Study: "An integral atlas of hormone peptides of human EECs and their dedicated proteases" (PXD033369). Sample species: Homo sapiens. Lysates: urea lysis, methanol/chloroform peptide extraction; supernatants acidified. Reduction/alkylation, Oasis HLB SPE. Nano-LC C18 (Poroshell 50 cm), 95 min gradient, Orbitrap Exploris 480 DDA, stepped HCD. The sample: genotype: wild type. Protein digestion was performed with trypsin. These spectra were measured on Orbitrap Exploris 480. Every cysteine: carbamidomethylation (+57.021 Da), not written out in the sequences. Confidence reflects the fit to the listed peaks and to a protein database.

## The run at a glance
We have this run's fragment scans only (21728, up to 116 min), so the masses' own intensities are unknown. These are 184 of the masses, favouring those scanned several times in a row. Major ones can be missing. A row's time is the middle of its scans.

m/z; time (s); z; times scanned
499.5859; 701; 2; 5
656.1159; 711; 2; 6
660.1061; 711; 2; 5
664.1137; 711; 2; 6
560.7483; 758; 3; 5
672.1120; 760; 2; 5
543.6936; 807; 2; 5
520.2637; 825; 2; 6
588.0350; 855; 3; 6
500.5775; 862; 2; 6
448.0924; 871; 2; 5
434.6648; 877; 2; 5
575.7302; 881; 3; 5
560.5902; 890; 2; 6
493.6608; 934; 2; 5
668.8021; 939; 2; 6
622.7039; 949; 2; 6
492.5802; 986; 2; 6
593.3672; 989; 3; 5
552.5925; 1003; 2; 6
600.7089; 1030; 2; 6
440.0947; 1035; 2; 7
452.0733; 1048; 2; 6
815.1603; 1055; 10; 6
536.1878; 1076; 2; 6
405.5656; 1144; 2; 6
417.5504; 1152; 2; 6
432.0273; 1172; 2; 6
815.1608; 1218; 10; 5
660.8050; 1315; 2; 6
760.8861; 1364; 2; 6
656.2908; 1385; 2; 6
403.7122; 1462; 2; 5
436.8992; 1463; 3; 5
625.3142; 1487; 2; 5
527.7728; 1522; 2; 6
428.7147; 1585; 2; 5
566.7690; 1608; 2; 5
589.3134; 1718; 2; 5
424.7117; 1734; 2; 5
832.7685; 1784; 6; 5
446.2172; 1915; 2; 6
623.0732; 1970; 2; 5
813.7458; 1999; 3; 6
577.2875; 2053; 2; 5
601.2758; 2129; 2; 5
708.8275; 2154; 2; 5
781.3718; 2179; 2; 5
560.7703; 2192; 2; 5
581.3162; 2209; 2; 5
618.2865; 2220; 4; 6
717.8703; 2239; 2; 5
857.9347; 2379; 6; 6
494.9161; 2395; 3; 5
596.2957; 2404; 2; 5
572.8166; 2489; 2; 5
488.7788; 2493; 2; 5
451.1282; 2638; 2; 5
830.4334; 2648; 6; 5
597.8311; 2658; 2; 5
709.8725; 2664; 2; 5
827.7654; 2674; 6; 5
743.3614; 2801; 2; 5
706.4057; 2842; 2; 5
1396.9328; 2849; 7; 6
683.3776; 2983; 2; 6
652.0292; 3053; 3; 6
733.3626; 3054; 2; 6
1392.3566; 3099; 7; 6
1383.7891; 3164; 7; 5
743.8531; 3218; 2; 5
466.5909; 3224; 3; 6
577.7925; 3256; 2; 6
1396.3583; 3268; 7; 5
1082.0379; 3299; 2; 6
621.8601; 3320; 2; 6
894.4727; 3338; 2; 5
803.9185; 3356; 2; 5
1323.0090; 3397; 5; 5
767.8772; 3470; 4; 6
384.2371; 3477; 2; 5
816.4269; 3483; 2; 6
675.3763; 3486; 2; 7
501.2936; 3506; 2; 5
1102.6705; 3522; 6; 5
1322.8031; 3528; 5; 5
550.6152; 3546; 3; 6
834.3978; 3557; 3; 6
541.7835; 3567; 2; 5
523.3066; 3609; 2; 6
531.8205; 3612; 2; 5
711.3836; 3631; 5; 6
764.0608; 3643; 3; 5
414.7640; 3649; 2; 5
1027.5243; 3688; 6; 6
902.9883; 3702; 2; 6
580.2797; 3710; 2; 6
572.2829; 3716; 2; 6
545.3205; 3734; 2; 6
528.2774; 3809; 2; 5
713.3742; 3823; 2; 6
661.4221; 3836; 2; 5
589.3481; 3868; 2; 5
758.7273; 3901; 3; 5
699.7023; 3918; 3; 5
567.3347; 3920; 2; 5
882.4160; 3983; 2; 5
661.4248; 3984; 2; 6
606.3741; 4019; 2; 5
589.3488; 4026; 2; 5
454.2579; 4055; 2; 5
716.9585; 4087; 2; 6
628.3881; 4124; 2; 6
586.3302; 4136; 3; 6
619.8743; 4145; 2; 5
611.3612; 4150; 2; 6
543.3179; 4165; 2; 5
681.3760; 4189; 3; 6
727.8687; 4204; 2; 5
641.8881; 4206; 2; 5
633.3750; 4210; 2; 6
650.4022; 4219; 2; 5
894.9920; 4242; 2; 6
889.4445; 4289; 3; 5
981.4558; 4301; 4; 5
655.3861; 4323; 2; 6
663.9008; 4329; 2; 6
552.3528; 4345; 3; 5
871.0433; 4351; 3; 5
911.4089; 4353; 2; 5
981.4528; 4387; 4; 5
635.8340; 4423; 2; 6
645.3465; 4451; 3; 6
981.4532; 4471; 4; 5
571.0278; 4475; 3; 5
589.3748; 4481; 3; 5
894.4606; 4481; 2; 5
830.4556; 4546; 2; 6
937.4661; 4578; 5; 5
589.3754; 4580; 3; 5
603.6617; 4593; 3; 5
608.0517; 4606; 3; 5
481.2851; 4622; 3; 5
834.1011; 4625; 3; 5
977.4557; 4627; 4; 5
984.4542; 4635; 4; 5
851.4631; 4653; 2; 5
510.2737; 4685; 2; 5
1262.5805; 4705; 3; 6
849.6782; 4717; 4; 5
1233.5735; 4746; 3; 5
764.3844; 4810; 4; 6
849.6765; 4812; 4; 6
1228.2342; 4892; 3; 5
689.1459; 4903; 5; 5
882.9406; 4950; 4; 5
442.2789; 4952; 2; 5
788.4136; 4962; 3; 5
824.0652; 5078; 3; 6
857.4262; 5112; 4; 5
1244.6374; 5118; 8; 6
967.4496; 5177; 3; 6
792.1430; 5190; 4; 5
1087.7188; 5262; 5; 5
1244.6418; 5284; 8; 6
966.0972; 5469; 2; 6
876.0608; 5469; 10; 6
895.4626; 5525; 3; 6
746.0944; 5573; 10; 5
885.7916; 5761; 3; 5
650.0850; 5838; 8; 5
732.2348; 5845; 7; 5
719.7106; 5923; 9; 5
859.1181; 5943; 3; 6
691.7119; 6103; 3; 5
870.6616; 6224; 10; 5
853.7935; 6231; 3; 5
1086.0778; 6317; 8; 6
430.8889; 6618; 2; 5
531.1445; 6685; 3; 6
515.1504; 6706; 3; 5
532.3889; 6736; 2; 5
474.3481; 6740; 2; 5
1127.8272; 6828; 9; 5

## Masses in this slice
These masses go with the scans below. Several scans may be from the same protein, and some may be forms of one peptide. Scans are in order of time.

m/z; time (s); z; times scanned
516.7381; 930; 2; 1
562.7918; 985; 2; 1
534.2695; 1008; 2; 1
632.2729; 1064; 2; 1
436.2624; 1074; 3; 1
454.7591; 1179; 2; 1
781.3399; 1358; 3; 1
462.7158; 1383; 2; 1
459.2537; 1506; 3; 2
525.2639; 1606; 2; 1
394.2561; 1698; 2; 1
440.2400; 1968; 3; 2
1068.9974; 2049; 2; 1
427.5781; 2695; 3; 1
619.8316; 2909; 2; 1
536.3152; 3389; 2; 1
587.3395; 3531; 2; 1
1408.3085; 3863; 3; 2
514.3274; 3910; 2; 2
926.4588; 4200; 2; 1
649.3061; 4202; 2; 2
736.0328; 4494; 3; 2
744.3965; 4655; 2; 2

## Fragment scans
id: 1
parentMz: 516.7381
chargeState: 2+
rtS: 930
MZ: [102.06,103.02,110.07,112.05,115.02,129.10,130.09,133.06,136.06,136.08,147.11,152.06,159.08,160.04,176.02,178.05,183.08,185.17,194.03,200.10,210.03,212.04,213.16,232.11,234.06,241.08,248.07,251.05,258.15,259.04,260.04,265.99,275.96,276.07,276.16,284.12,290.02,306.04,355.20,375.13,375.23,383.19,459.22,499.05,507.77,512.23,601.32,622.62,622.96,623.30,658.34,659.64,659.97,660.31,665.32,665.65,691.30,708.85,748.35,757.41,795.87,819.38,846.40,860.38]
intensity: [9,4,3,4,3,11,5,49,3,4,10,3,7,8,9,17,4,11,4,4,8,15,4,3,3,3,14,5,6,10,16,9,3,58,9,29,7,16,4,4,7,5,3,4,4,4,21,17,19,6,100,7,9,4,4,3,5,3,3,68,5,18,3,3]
Fragment annotation: y(1) +K 147.11; y(2) +E 276.16; y(3) +V 375.23; y(5) +PE 601.32; y(6) +G 658.34; y(7) +V 757.41; y(8)(2+) +C 459.22; b(2) +DC 276.07; b(3) +V 375.13; y(1)-18 129.10; y(1)-17 130.09; y(2)-18 258.15; a(2) 248.07; internal GPE 284.12; internal VGPE 383.19; immonium E 102.06
Shortlist:
1) DCVGPEVEK (0.99)
From: Phosphoglycerate kinase 1 (PGK1, P00558)

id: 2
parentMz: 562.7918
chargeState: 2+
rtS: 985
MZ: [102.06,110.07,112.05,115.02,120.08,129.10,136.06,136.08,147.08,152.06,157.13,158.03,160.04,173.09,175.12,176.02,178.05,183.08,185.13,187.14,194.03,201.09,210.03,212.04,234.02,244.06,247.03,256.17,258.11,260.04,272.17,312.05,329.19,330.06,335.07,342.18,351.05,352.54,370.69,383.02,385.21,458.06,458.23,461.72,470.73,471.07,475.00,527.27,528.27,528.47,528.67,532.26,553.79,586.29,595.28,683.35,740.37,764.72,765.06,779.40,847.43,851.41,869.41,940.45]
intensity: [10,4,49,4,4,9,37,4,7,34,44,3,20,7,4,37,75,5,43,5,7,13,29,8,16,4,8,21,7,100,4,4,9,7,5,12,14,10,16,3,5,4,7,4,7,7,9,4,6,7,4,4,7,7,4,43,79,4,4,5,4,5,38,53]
Fragment annotation: y(1) +R 175.12; y(2) +P 272.17; y(3) +G 329.19; y(4) +E 458.23; y(6) +GA 586.29; y(7) +P 683.35; y(7)(2+) 342.18; y(8) +G 740.37; y(8)(2+) 370.69; y(9) +E 869.41; y(10) +A 940.45; y(10)(2+) 470.73; y(11)(2+) +L 527.27; b(2) +AL 185.13; b(3) +A 256.17; b(4) +E 385.21; y(9)-18 851.41; y(10)-18(2+) 461.72; a(2) 157.13; prec-18(2+) 553.79; internal AE-28 173.09; internal AE-18 183.08; internal AE 201.09; internal AEG 258.11; immonium E 102.06
Shortlist:
1) ALAEGPGAEGPR (0.99)
From: Transcription intermediary factor 1-beta (TRIM28, Q13263)

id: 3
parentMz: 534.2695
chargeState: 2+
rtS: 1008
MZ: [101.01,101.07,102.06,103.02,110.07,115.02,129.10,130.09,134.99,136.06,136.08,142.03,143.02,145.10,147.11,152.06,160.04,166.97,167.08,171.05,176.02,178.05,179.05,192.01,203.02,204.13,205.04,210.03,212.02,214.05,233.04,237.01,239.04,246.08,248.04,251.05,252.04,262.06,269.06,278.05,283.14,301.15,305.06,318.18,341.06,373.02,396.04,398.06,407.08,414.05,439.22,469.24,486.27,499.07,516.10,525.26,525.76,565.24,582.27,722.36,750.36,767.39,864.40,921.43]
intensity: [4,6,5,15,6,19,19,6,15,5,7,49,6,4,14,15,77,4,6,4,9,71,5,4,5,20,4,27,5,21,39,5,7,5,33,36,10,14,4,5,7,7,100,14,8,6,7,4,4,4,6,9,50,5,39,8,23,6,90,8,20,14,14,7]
Fragment annotation: y(1) +K 147.11; y(2) +G 204.13; y(3) +N 318.18; y(5) +PA 486.27; y(6)(2+) +D 301.15; b(4) 582.27; b(6) +PA 750.36; b(7) +N 864.40; b(8) +G 921.43; y(1)-18 129.10; y(1)-17 130.09; y(5)-17 469.24; b(4)-17 565.24; a(6) 722.36; prec-18(2+) 525.26; prec-17(2+) 525.76; internal PAN 283.14; immonium Y 136.08
Shortlist:
1) RYFDPANGK (0.99)
From: Elongation factor 2 (EEF2, P13639)

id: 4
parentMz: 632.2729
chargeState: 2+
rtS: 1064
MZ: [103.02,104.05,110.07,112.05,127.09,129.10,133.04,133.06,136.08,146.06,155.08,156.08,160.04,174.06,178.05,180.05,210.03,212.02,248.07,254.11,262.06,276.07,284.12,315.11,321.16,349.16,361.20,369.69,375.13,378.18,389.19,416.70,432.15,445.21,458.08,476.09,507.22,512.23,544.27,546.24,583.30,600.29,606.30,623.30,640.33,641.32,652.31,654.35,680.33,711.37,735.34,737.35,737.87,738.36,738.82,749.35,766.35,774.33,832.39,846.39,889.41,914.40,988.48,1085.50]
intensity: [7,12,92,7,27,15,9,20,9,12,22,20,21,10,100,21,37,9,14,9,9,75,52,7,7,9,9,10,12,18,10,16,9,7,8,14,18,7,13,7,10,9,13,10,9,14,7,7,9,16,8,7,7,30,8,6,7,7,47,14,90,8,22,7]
Against scan 1, the neutral mass is about 231.07 Da heavier. Shared peaks include scan 1's b(2) and b(3). Shifted by that mass: that scan's y(1) to 378.18 (y(3) here), y(2) to 507.22 (y(4) here), y(3) to 606.30 (y(5) here), y(5) to 832.39 (y(7) here), y(6) to 889.41 (y(8) here).
Fragment annotation: y(3) +KAC 378.18; y(4) +E 507.22; y(5) +V 606.30; y(6) +E 735.34; y(7) +P 832.39; y(7)(2+) 416.70; y(8) +G 889.41; y(8)(2+) 445.21; y(9) +V 988.48; b(2) +DC 276.07; b(3) +V 375.13; b(4) +G 432.15; b(10) 1085.50; a(2) 248.07; internal GPE 284.12; immonium C(cam) 133.04
Shortlist:
1) DCVGPEVEKAC (0.99)
From: Phosphoglycerate kinase 1 (PGK1, P00558)

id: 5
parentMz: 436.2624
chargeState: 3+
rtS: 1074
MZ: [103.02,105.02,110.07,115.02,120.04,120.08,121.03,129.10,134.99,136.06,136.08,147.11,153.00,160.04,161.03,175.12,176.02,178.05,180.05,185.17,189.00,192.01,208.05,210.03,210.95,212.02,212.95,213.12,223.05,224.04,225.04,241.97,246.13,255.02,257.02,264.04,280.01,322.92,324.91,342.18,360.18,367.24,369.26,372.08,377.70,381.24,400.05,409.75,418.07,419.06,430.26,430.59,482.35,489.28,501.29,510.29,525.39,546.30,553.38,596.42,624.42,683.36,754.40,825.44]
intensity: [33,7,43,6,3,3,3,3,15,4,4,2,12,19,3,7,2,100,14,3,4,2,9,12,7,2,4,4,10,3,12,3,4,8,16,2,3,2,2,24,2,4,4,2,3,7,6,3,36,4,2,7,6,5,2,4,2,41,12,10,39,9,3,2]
Fragment annotation: y(1) +R 175.12; y(4) +NSL 489.28; y(5) +G 546.30; y(6) +H 683.36; y(6)(2+) 342.18; y(7) +A 754.40; y(7)(2+) 377.70; y(8) +A 825.44; b(3) +RVL 369.26; b(4) +I 482.35; b(5) +A 553.38; b(6) +A 624.42; b(7)(2+) +H 381.24; b(8)(2+) +G 409.75; b(10)(2+) +NS 510.29; b(10)-18(2+) 501.29; a(5) 525.39; a(6) 596.42; prec-18(3+) 430.26; prec-17(3+) 430.59; immonium H 110.07
Shortlist:
1) RVLIAAHGNSLR (0.99)
From: Phosphoglycerate mutase 1 (PGAM1, P18669) (or a close relative)

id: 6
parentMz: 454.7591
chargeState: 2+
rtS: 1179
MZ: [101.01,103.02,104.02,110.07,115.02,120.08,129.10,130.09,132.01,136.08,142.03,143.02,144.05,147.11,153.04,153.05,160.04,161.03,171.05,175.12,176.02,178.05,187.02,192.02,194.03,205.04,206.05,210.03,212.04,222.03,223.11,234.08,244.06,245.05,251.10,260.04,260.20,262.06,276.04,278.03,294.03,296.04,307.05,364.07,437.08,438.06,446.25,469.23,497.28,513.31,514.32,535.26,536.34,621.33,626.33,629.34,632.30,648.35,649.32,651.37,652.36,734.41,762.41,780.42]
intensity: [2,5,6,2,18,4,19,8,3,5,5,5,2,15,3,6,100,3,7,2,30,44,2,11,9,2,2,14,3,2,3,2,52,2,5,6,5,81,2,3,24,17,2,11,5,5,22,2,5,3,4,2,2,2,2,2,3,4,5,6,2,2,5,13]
Fragment annotation: y(1) +K 147.11; y(2) +L 260.20; y(4) +LY 536.34; y(5) +D 651.37; y(6) +E 780.42; b(5) 649.32; b(6) +L 762.41; y(1)-18 129.10; y(1)-17 130.09; b(4)-17 469.23; b(5)-17 632.30; a(6) 734.41; prec-17(2+) 446.25; immonium Y 136.08
Shortlist:
1) KEDLYLK (0.80)
From: Elongation factor 2 (EEF2, P13639), if the peptide is right

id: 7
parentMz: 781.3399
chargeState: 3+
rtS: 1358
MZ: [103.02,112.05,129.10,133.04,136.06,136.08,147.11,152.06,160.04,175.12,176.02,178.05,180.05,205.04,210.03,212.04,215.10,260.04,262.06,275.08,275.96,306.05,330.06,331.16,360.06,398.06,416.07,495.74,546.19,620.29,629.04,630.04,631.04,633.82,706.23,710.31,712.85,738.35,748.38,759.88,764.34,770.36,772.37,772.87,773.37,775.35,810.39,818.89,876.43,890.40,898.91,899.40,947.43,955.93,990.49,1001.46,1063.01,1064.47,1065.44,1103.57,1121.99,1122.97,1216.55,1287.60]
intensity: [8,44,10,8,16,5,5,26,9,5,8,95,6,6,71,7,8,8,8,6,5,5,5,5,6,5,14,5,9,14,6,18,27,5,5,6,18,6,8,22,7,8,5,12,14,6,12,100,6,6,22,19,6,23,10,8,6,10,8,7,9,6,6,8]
Fragment annotation: y(1) +R 175.12; y(5) 620.29; y(6) +K 748.38; y(7) +Q 876.43; y(8) +N 990.49; y(8)(2+) 495.74; y(9) +L 1103.57; y(10)(2+) +Y 633.82; y(12)(2+) +GT 712.85; y(13)(2+) +D 770.36; y(14)(2+) +P 818.89; y(15)(2+) +C 898.91; y(16)(2+) +N 955.93; y(18)(2+) +GC 1064.47; y(19)(2+) +D 1121.99; b(2) +VD 215.10; b(5) +GCN 546.19; b(6) +C 706.23; y(14)-17(2+) 810.39; y(15)-17(2+) 890.40; y(16)-17(2+) 947.43; prec-18(3+) 775.35; immonium C(cam) 133.04; immonium Y 136.08
Shortlist:
1) VDGCNCPDGTYLNQKGECVR (0.99)
From: Mucin-6 (MUC6, Q6W4X9)

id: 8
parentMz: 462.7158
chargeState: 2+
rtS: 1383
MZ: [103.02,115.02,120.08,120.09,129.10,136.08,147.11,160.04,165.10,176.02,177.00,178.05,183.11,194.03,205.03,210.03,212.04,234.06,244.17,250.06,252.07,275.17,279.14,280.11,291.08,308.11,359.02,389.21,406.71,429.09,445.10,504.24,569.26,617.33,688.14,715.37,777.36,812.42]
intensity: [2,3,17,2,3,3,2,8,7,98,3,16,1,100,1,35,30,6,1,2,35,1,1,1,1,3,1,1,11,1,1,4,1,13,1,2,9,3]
Fragment annotation: y(1) +K 147.11; y(3) +GA 275.17; y(4) +N 389.21; y(5) +D 504.24; y(6) +L 617.33; y(7) +C 777.36; b(2) +FC 308.11; y(1)-18 129.10; a(2) 280.11; immonium F 120.08
Shortlist:
1) FCLDNGAK (0.90)
From: Phosphoglycerate kinase 1 (PGK1, P00558)

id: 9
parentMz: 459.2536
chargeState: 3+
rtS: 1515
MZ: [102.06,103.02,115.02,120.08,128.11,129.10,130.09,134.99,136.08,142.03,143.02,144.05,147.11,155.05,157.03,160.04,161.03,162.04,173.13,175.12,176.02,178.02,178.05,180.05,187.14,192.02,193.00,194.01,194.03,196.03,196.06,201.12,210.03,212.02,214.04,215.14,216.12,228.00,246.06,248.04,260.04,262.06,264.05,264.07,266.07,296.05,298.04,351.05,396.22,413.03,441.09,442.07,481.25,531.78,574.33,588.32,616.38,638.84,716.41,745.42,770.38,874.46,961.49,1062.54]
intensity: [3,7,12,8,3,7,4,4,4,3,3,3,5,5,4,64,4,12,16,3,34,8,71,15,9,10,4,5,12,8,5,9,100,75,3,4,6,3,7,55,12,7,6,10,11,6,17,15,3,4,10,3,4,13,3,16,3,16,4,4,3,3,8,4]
Fragment annotation: y(1) +K 147.11; y(5) 616.38; y(6) +E 745.42; y(7) +E 874.46; y(8) +S 961.49; y(8)(2+) 481.25; y(9) +T 1062.54; y(9)(2+) 531.78; y(10)(2+) +L 588.32; y(11)(2+) +T 638.84; b(2) +VT 201.12; y(1)-18 129.10; y(1)-17 130.09; a(2) 173.13; immonium E 102.06
Shortlist:
1) VTLTSEEEARLK (0.90)
From: L-lactate dehydrogenase A chain (LDHA, P00338)

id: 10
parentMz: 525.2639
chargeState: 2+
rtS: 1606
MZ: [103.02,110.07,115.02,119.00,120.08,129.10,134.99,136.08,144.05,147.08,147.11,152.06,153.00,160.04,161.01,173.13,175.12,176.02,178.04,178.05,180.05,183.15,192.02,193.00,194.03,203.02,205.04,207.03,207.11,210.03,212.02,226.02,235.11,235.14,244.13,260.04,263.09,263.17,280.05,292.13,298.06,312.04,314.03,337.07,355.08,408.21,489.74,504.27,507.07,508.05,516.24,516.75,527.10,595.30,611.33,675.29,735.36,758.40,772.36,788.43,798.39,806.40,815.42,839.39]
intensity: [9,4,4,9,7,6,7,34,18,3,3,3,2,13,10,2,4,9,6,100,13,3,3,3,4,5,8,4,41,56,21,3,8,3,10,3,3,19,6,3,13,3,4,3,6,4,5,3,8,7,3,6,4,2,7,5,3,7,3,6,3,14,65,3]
Fragment annotation: y(1) +Q 147.08; y(2) +P 244.13; y(6) 611.33; y(7) +F 758.40; y(8) +G 815.42; y(8)(2+) 408.21; y(9)(2+) +Y 489.74; b(2) +AY 235.11; b(3) +G 292.13; b(5) +FR 595.30; b(8) +GPG 806.40; y(8)-17 798.39; a(2) 207.11; prec-17(2+) 516.75; immonium F 120.08; immonium Y 136.08
Shortlist:
1) AYGFRGPGPQ (0.99)
From: Chromogranin-A (CHGA, P10645)

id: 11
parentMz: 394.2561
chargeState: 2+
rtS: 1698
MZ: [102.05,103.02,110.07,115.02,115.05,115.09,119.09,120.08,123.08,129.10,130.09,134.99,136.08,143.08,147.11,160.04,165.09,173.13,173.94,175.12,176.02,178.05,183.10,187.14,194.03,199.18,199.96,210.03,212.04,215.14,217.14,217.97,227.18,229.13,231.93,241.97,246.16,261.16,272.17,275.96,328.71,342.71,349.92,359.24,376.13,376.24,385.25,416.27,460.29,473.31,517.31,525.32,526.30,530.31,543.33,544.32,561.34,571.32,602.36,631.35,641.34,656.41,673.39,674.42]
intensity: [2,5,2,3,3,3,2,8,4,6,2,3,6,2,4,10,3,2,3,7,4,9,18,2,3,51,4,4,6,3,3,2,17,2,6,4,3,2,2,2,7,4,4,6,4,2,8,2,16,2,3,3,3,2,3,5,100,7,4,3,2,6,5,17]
Fragment annotation: y(1) +R 175.12; y(2) +A 246.16; y(3) +I 359.24; y(4) +T 460.29; y(5) +T 561.34; y(6) +L 674.42; b(2) +LL 227.18; y(2)-17 229.13; y(5)-18 543.33; y(5)-18(2+) 272.17; y(6)-18 656.41; y(6)-18(2+) 328.71; a(2) 199.18; prec-18(2+) 385.25; internal LT-28 187.14; internal LT 215.14
Shortlist:
1) LLTTIAR (0.99)
From: Alpha-actinin-1 (ACTN1, P12814) (or a close relative)

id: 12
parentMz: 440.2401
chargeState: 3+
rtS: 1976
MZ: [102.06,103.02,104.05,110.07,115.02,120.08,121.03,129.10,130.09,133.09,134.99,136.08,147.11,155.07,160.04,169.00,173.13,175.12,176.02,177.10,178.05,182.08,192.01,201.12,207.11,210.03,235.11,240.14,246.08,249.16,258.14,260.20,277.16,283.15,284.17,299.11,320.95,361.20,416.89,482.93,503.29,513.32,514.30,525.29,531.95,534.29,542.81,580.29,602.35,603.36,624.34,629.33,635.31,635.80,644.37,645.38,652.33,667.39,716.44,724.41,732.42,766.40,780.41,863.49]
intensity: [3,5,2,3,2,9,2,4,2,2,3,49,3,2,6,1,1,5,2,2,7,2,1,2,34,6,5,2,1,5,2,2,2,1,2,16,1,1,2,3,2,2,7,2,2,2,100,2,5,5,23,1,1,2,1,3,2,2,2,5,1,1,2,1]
Compared with scan 10, the neutral mass is about 269.19 Da heavier. The peaks in common include scan 10's b(2). Moved by the same mass, divided by the ion's charge: scan 10's y(2) to 513.32 (y(4) here), y(8)(2+) to 542.81 (y(10)(2+) here), y(9)(2+) to 624.34 (y(11)(2+) here).
Fragment annotation: y(1) +R 175.12; y(4) +PQL 513.32; y(6) +PG 667.39; y(7) +G 724.41; y(9)(2+) +FR 514.30; y(10)(2+) +G 542.81; y(11)(2+) +Y 624.34; b(2) +AY 235.11; b(6) 652.33; y(5)-17(2+) 277.16; y(8)-17 863.49; y(10)-17(2+) 534.29; a(2) 207.11; internal GFR 361.20; immonium F 120.08; immonium Y 136.08
Shortlist:
1) AYGFRGPGPQLR (0.99)
From: Chromogranin-A (CHGA, P10645)

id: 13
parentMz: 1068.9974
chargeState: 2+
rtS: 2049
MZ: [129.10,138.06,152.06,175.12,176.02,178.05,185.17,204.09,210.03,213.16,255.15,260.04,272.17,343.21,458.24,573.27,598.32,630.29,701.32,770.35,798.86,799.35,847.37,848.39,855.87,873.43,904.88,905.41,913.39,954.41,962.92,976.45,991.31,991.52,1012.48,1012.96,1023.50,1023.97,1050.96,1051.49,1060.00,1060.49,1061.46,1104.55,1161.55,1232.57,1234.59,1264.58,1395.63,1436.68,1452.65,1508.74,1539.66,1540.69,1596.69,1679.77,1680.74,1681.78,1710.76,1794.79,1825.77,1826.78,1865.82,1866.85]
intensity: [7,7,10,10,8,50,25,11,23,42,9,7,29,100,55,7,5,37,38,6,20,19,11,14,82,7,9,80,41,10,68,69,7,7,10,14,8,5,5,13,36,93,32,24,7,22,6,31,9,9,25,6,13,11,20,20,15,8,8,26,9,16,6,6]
Fragment annotation: y(1) +R 175.12; y(2) +P 272.17; y(3) +A 343.21; y(4) +D 458.24; y(5) +D 573.27; y(6) +G 630.29; y(7) +A 701.32; y(8) +F 848.39; y(9) +G 905.41; y(10) +A 976.45; y(11) +K 1104.55; y(12) +C 1264.58; y(13) +M 1395.63; y(14) +G 1452.65; y(15) +S 1539.66; y(15)(2+) 770.35; y(16) +G 1596.69; y(16)(2+) 798.86; y(17) +N 1710.76; y(17)(2+) 855.87; y(18) +D 1825.77; y(18)(2+) 913.39; y(19)(2+) +V 962.92; b(2) +LV 213.16; b(6) 598.32; b(9) +SGM 873.43; b(11) +CK 1161.55; b(12) +A 1232.57; b(14) +GF 1436.68; b(17) +AGD 1679.77; b(18) +D 1794.79; b(19) +A 1865.82; y(2)-17 255.15; y(17)-17(2+) 847.37; y(18)-17(2+) 904.88; y(19)-17(2+) 954.41; a(2) 185.17; prec-18(2+) 1060.00; prec-17(2+) 1060.49; y(18)+i 1826.78
Shortlist:
1) LVVDNGSGMCKAGFAGDDAPR (0.99)
From: Actin, cytoplasmic 1 (ACTB, P60709)

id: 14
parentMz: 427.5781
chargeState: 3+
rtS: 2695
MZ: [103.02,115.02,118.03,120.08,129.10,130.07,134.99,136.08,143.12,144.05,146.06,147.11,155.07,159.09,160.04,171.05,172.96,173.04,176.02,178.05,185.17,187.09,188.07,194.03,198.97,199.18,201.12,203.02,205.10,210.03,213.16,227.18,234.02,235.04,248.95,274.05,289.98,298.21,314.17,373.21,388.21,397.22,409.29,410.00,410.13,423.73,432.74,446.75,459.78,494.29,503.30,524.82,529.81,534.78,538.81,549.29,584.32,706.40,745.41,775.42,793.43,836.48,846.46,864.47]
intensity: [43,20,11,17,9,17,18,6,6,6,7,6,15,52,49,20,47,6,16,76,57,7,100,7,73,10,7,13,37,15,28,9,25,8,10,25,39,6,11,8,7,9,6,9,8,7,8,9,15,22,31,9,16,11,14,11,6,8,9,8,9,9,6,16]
Fragment annotation: y(1) +W 205.10; y(9)(2+) 534.78; y(10)(2+) +V 584.32; b(2) +LV 213.16; b(8)(2+) 459.78; b(9)(2+) +S 503.30; b(10)(2+) +A 538.81; y(1)-18 187.09; b(9)-18(2+) 494.29; b(10)-18(2+) 529.81; a(2) 185.17; immonium W 159.09
Shortlist:
1) LVLIRHGESAW (0.99)
From: Phosphoglycerate mutase 1 (PGAM1, P18669)

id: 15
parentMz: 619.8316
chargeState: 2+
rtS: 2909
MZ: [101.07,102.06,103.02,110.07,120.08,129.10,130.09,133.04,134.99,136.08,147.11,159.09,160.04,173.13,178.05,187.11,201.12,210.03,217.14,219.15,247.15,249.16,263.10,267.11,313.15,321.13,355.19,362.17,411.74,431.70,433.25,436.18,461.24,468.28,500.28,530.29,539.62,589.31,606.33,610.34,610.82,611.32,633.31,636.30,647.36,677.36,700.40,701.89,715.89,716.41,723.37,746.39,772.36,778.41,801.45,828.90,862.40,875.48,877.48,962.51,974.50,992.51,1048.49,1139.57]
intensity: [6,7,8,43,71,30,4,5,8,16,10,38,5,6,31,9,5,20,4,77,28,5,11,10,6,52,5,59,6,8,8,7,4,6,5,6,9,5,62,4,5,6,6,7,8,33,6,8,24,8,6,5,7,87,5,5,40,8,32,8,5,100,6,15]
Fragment annotation: y(1) +K 147.11; y(5) 606.33; y(6) +A 677.36; y(7) +T 778.41; y(8) +V 877.48; y(9) +D 992.51; y(10) +F 1139.57; b(2) +VF 247.15; b(3) +D 362.17; b(4) +V 461.24; y(1)-18 129.10; y(1)-17 130.09; y(9)-18 974.50; a(2) 219.15; a(4) 433.25; prec-18(2+) 610.82; internal VT-28 173.13; internal VT 201.12; internal FD 263.10; internal PNT 313.15; immonium F 120.08; prec-18(2+)+i 611.32
Shortlist:
1) VFDVTAPNTFK (0.99)
From: Ras-related protein Rab-7a (RAB7A, P51149)

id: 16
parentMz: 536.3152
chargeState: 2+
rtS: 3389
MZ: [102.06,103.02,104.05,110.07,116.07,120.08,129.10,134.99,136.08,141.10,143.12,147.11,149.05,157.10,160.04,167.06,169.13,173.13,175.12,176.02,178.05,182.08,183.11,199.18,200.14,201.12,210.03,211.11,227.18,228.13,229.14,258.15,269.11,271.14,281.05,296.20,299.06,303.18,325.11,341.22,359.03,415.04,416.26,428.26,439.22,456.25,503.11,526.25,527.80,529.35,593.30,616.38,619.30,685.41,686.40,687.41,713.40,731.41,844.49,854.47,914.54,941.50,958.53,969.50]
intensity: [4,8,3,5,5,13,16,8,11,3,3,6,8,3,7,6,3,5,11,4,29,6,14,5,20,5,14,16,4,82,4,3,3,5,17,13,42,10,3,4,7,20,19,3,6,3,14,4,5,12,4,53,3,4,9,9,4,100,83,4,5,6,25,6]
Fragment annotation: y(1) +R 175.12; y(2) +Q 303.18; y(3) +I 416.26; y(4) +I 529.35; y(5) +S 616.38; y(6) +D 731.41; y(7) +I 844.49; y(8) +N 958.53; b(2) +LN 228.13; b(3) +I 341.22; b(4) +D 456.25; y(6)-18 713.40; y(8)-17 941.50; b(2)-17 211.11; b(4)-17 439.22; b(5)-17 526.25; a(2) 200.14; prec-17(2+) 527.80; internal SI-28 173.13; internal SI-18 183.11; internal II-28 199.18; internal SI 201.12; internal II 227.18
Shortlist:
1) LNIDSIIQR (0.99)
From: Serine/threonine-protein phosphatase PP1-gamma catalytic subunit (PPP1CC, P36873)

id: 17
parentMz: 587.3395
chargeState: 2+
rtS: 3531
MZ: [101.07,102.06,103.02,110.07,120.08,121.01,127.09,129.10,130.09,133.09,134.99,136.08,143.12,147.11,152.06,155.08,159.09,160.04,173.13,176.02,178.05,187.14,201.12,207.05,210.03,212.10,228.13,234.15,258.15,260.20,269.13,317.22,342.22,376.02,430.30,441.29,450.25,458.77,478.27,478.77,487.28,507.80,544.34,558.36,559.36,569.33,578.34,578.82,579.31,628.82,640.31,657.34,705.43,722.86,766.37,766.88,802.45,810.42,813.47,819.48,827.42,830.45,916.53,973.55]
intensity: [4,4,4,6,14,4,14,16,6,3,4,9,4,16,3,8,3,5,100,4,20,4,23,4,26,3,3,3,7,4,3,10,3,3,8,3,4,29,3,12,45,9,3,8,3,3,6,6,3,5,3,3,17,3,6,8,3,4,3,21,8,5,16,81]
Fragment annotation: y(1) +K 147.11; y(2) +L 260.20; y(3) +G 317.22; y(4) +L 430.30; y(5) +Q 558.36; y(6) +F 705.43; y(7) +N 819.48; y(8) +P 916.53; y(8)(2+) 458.77; y(9) +G 973.55; y(9)(2+) 487.28; b(2) +SI 201.12; b(3) +G 258.15; y(1)-18 129.10; y(1)-17 130.09; y(7)-17 802.45; y(8)-17(2+) 450.25; y(9)-17(2+) 478.77; a(2) 173.13; prec-17(2+) 578.82; internal GP-28 127.09; internal GP 155.08; internal PN 212.10; internal GPN 269.13; internal PNFQLG 657.34; immonium Q 101.07; immonium F 120.08
Shortlist:
1) SIGPNFQLGLK (0.99)
From: Calponin-3 (CNN3, Q15417)

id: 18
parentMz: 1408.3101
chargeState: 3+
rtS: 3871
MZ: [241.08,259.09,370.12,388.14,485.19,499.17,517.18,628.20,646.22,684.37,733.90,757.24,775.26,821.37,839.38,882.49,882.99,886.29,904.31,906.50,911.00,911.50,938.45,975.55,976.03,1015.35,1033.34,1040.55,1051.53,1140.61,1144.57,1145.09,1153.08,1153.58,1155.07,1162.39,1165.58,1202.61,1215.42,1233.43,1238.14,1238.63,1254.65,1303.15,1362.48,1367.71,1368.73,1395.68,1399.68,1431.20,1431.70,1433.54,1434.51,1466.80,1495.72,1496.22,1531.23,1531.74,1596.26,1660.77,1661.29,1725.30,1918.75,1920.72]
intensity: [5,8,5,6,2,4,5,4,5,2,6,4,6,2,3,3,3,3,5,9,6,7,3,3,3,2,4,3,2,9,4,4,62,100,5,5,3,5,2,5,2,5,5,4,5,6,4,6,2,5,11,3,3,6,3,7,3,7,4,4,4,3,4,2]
Fragment annotation: y(8) 906.50; y(10) +PH 1140.61; y(11) +N 1254.65; y(12)(2+) +L 684.37; y(13) +V 1466.80; y(13)(2+) 733.90; y(16)(2+) +PTV 882.49; y(17)(2+) +G 911.00; y(21)(2+) 1153.08; y(22)(2+) +V 1202.61; y(23)(2+) +A 1238.14; y(26)(2+) +GEE 1395.68; y(27)(2+) +A 1431.20; y(28)(2+) +E 1495.72; y(29)(2+) +A 1531.23; b(2) +EE 259.09; b(3) +E 388.14; b(4) +E 517.18; b(5) +E 646.22; b(6) +E 775.26; b(7) +E 904.31; b(8) +E 1033.34; b(9) +E 1162.39; b(10) +A 1233.43; b(11) +E 1362.48; y(21)-17(2+) 1144.57; b(2)-18 241.08; b(3)-18 370.12; b(4)-18 499.17; b(5)-18 628.20; b(7)-18 886.29; b(8)-18 1015.35; b(10)-18 1215.42; internal PEEE 485.19; y(16)(2+)+i 882.99; y(17)(2+)+i 911.50; y(21)(2+)+i 1153.58; y(23)(2+)+i 1238.63; y(27)(2+)+i 1431.70; y(28)(2+)+i 1496.22; y(29)(2+)+i 1531.74
Shortlist:
1) EEEEEEEEEAEAGEEAVPEEEGPTVVLNPHPSLGYKEI (0.99)
From: Chromogranin-A (CHGA, P10645)

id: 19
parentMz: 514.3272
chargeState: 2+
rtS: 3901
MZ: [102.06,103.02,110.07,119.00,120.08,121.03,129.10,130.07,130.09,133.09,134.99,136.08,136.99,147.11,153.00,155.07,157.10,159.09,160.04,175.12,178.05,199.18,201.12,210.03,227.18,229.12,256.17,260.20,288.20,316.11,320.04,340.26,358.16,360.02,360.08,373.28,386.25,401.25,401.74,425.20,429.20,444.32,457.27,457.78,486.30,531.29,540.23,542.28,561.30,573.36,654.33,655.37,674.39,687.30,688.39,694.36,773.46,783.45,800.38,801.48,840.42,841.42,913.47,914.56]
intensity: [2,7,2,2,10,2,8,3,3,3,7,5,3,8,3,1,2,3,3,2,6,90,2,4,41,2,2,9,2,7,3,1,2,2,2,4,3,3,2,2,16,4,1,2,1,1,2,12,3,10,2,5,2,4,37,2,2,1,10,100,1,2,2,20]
Fragment annotation: y(1) +K 147.11; y(2) +L 260.20; y(3) +I 373.28; y(4) +A 444.32; y(5) +E 573.36; y(6) +D 688.39; y(7) +I 801.48; y(8) +L 914.56; y(8)(2+) 457.78; b(2) +LL 227.18; b(3) +I 340.26; b(6) +DEA 655.37; y(1)-18 129.10; y(1)-17 130.09; a(2) 199.18; internal ID-28 201.12; internal ID 229.12; internal DEA 316.11; internal IDE 358.16; internal IDEA 429.20; immonium E 102.06
Shortlist:
1) LLIDEAILK (0.99)
From: Serine--tRNA ligase, cytoplasmic (SARS1, P49591)

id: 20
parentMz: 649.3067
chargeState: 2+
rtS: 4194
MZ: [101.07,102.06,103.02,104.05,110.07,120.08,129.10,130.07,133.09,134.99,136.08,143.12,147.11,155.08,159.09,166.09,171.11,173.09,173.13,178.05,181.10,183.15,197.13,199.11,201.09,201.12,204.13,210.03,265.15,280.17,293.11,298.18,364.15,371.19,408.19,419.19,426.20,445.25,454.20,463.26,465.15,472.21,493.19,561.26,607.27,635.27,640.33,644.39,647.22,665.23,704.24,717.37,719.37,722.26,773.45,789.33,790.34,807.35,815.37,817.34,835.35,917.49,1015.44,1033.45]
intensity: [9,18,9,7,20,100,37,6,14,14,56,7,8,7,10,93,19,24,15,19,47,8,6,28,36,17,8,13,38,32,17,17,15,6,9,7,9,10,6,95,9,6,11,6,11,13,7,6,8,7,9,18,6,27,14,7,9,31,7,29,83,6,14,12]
Fragment annotation: y(1) +F 166.09; y(2) +V 265.15; y(4) +PT 463.26; b(2) +AE 201.09; b(3) +Y 364.15; b(4) +E 493.19; b(7) +GDG 722.26; b(8) +I 835.35; b(10) +PT 1033.45; y(4)-18 445.25; b(8)-18 817.34; b(10)-18 1015.44; a(2) 173.09; a(8) 807.35; internal GI-28 143.12; internal GI 171.11; internal TV-28 173.13; internal PT-18 181.10; internal PT 199.11; internal TV 201.12; internal PTV-18 280.17; internal EY 293.11; internal PTV 298.18; immonium E 102.06; immonium F 120.08; immonium Y 136.08
Shortlist:
1) AEYEGDGIPTVF (0.99)
From: Bifunctional phosphoribosylaminoimidazole carboxylase/phosphoribosylaminoimidazole succinocarboxamide synthetase (PAICS, P22234)

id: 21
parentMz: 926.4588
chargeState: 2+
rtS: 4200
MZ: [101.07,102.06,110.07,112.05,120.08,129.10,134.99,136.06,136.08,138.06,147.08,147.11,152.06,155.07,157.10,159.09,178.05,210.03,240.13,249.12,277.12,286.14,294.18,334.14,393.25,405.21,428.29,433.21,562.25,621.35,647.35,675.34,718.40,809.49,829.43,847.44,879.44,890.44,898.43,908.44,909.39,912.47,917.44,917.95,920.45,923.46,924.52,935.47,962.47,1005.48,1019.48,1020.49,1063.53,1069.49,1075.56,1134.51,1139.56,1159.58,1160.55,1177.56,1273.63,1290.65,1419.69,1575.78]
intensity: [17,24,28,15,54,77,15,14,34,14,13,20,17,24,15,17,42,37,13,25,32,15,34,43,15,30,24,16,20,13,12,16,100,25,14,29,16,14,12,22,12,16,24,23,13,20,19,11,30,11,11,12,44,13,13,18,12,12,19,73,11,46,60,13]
Fragment annotation: y(1) +K 147.11; y(2) +F 294.18; y(3) +V 393.25; y(5) +PM 621.35; y(6) +P 718.40; y(7) +E 847.44; y(8) +D 962.47; y(9) +T 1063.53; y(10) +N 1177.56; y(11) +L 1290.65; y(12) +E 1419.69; y(14) +GV 1575.78; b(2) +FE 277.12; b(3) +G 334.14; b(4) +V 433.21; b(5) +E 562.25; b(6) +L 675.34; b(8) +NT 890.44; b(9) +D 1005.48; b(10) +E 1134.51; y(1)-18 129.10; y(7)-18 829.43; y(10)-17 1160.55; y(11)-17 1273.63; a(2) 249.12; a(4) 405.21; prec-18(2+) 917.44; prec-17(2+) 917.95; internal GV 157.10; internal EGV 286.14; immonium E 102.06; immonium F 120.08
Shortlist:
1) FEGVELNTDEPPMVFK (0.99)
From: Ubiquitin carboxyl-terminal hydrolase 14 (USP14, P54578)

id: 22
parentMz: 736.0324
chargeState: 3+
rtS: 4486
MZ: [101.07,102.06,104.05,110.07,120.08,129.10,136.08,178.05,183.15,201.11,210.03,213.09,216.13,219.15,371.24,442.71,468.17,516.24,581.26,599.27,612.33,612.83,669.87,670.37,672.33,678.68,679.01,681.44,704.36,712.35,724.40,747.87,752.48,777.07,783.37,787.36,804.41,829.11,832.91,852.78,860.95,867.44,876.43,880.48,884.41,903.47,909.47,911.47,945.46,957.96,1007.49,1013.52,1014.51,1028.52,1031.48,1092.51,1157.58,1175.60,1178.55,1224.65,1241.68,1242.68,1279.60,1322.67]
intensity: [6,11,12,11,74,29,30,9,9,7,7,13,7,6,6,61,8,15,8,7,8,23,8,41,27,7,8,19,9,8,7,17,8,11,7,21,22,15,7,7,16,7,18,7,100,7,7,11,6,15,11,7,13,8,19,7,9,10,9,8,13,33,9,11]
Fragment annotation: y(3) +RPV 371.24; y(6) +GED 672.33; y(7) +D 787.36; y(8) +P 884.41; y(8)(2+) 442.71; y(9) +F 1031.48; y(9)(2+) 516.24; y(10) +F 1178.55; y(11) +T 1279.60; y(12)(2+) +K 704.36; y(13)(2+) +S 747.87; y(14)(2+) +L 804.41; y(15)(2+) +L 860.95; y(16)(2+) +T 911.47; y(18)(3+) +PD 678.68; b(6) 599.27; b(7) +L 712.35; b(10) +SKT 1028.52; b(11) +F 1175.60; b(12) +F 1322.67; b(5)-18 468.17; b(6)-18 581.26; b(9)-18 909.47; b(11)-18 1157.58; internal PD 213.09; internal SK 216.13; immonium E 102.06; immonium F 120.08
Shortlist:
1) DGPDTLLSKTFFPDGEDRPV (0.99)
From: Peptide YY (PYY, P10082)

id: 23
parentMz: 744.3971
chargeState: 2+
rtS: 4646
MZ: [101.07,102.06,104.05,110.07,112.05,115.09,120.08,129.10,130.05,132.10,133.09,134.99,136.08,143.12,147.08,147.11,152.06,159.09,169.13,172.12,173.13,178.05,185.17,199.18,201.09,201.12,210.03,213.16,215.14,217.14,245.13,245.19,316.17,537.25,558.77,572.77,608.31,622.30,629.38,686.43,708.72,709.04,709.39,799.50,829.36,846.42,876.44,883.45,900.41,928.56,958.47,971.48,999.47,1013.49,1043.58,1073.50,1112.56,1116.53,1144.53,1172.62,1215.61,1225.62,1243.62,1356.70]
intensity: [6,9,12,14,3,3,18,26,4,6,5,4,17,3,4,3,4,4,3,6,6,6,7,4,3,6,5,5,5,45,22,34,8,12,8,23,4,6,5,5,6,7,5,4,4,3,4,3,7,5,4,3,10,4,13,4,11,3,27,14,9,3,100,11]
Fragment annotation: y(1) +L 132.10; y(2) +L 245.19; y(6) 686.43; y(7) +L 799.50; y(8) +E 928.56; y(9) +D 1043.58; y(10) +E 1172.62; b(2) +ML 245.13; b(3) +A 316.17; b(8) 958.47; b(9) +D 1073.50; b(9)(2+) 537.25; b(10) +A 1144.53; b(10)(2+) 572.77; b(11) +V 1243.62; b(11)(2+) 622.30; b(12) +L 1356.70; y(11)-18 1225.62; a(2) 217.14; a(11) 1215.61; internal VL-28 185.17; internal AE 201.09; internal VL 213.16; immonium E 102.06; immonium M 104.05
Shortlist:
1) MLAEDELRDAVLL (0.99)
From: ADP-ribosylation factor 1 (ARF1, P84077) (or a close relative)

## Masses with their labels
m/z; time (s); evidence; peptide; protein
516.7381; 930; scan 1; DCVGPEVEK; PGK1
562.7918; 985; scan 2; ALAEGPGAEGPR; TRIM28
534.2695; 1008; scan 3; RYFDPANGK; EEF2
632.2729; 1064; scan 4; DCVGPEVEKAC; PGK1
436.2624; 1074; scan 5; RVLIAAHGNSLR; PGAM1 (or a close relative)
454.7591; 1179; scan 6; KEDLYLK (uncertain); EEF2, if the peptide is right
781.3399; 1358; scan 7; VDGCNCPDGTYLNQKGECVR; MUC6
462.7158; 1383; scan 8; FCLDNGAK; PGK1
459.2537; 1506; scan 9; VTLTSEEEARLK; LDHA
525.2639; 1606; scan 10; AYGFRGPGPQ; CHGA
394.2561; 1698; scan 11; LLTTIAR; ACTN1 (or a close relative)
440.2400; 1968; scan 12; AYGFRGPGPQLR; CHGA
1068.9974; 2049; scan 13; LVVDNGSGMCKAGFAGDDAPR; ACTB
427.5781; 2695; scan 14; LVLIRHGESAW; PGAM1
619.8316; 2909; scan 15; VFDVTAPNTFK; RAB7A
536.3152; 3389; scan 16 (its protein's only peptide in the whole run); LNIDSIIQR; PPP1CC (rests on one peptide)
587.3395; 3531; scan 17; SIGPNFQLGLK; CNN3
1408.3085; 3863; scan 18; EEEEEEEEEAEAGEEAVPEEEGPTVVLNPHPSLGYKEI; CHGA
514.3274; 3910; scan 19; LLIDEAILK; SARS1
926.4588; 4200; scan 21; FEGVELNTDEPPMVFK; USP14
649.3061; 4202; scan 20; AEYEGDGIPTVF; PAICS
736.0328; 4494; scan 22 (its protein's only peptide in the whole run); DGPDTLLSKTFFPDGEDRPV; PYY (rests on one peptide)
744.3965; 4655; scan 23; MLAEDELRDAVLL; ARF1 (or a close relative)

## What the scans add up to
- Scans 1, 4 and 8: 3 peptides of Phosphoglycerate kinase 1 (PGK1, P00558). These scans cover residues 49-56 and 98-108 of its 417 residues.
- Scans 5 and 14: 2 peptides of Phosphoglycerate mutase 1 (PGAM1, P18669). These scans cover residues 6-16 and 180-191 of its 254 residues. 1 of the peptides could also come from a close relative.
- Scans 10, 12 and 18: 3 peptides of Chromogranin-A (CHGA, P10645). These scans cover residues 228-265 and 380-391 of its 457 residues.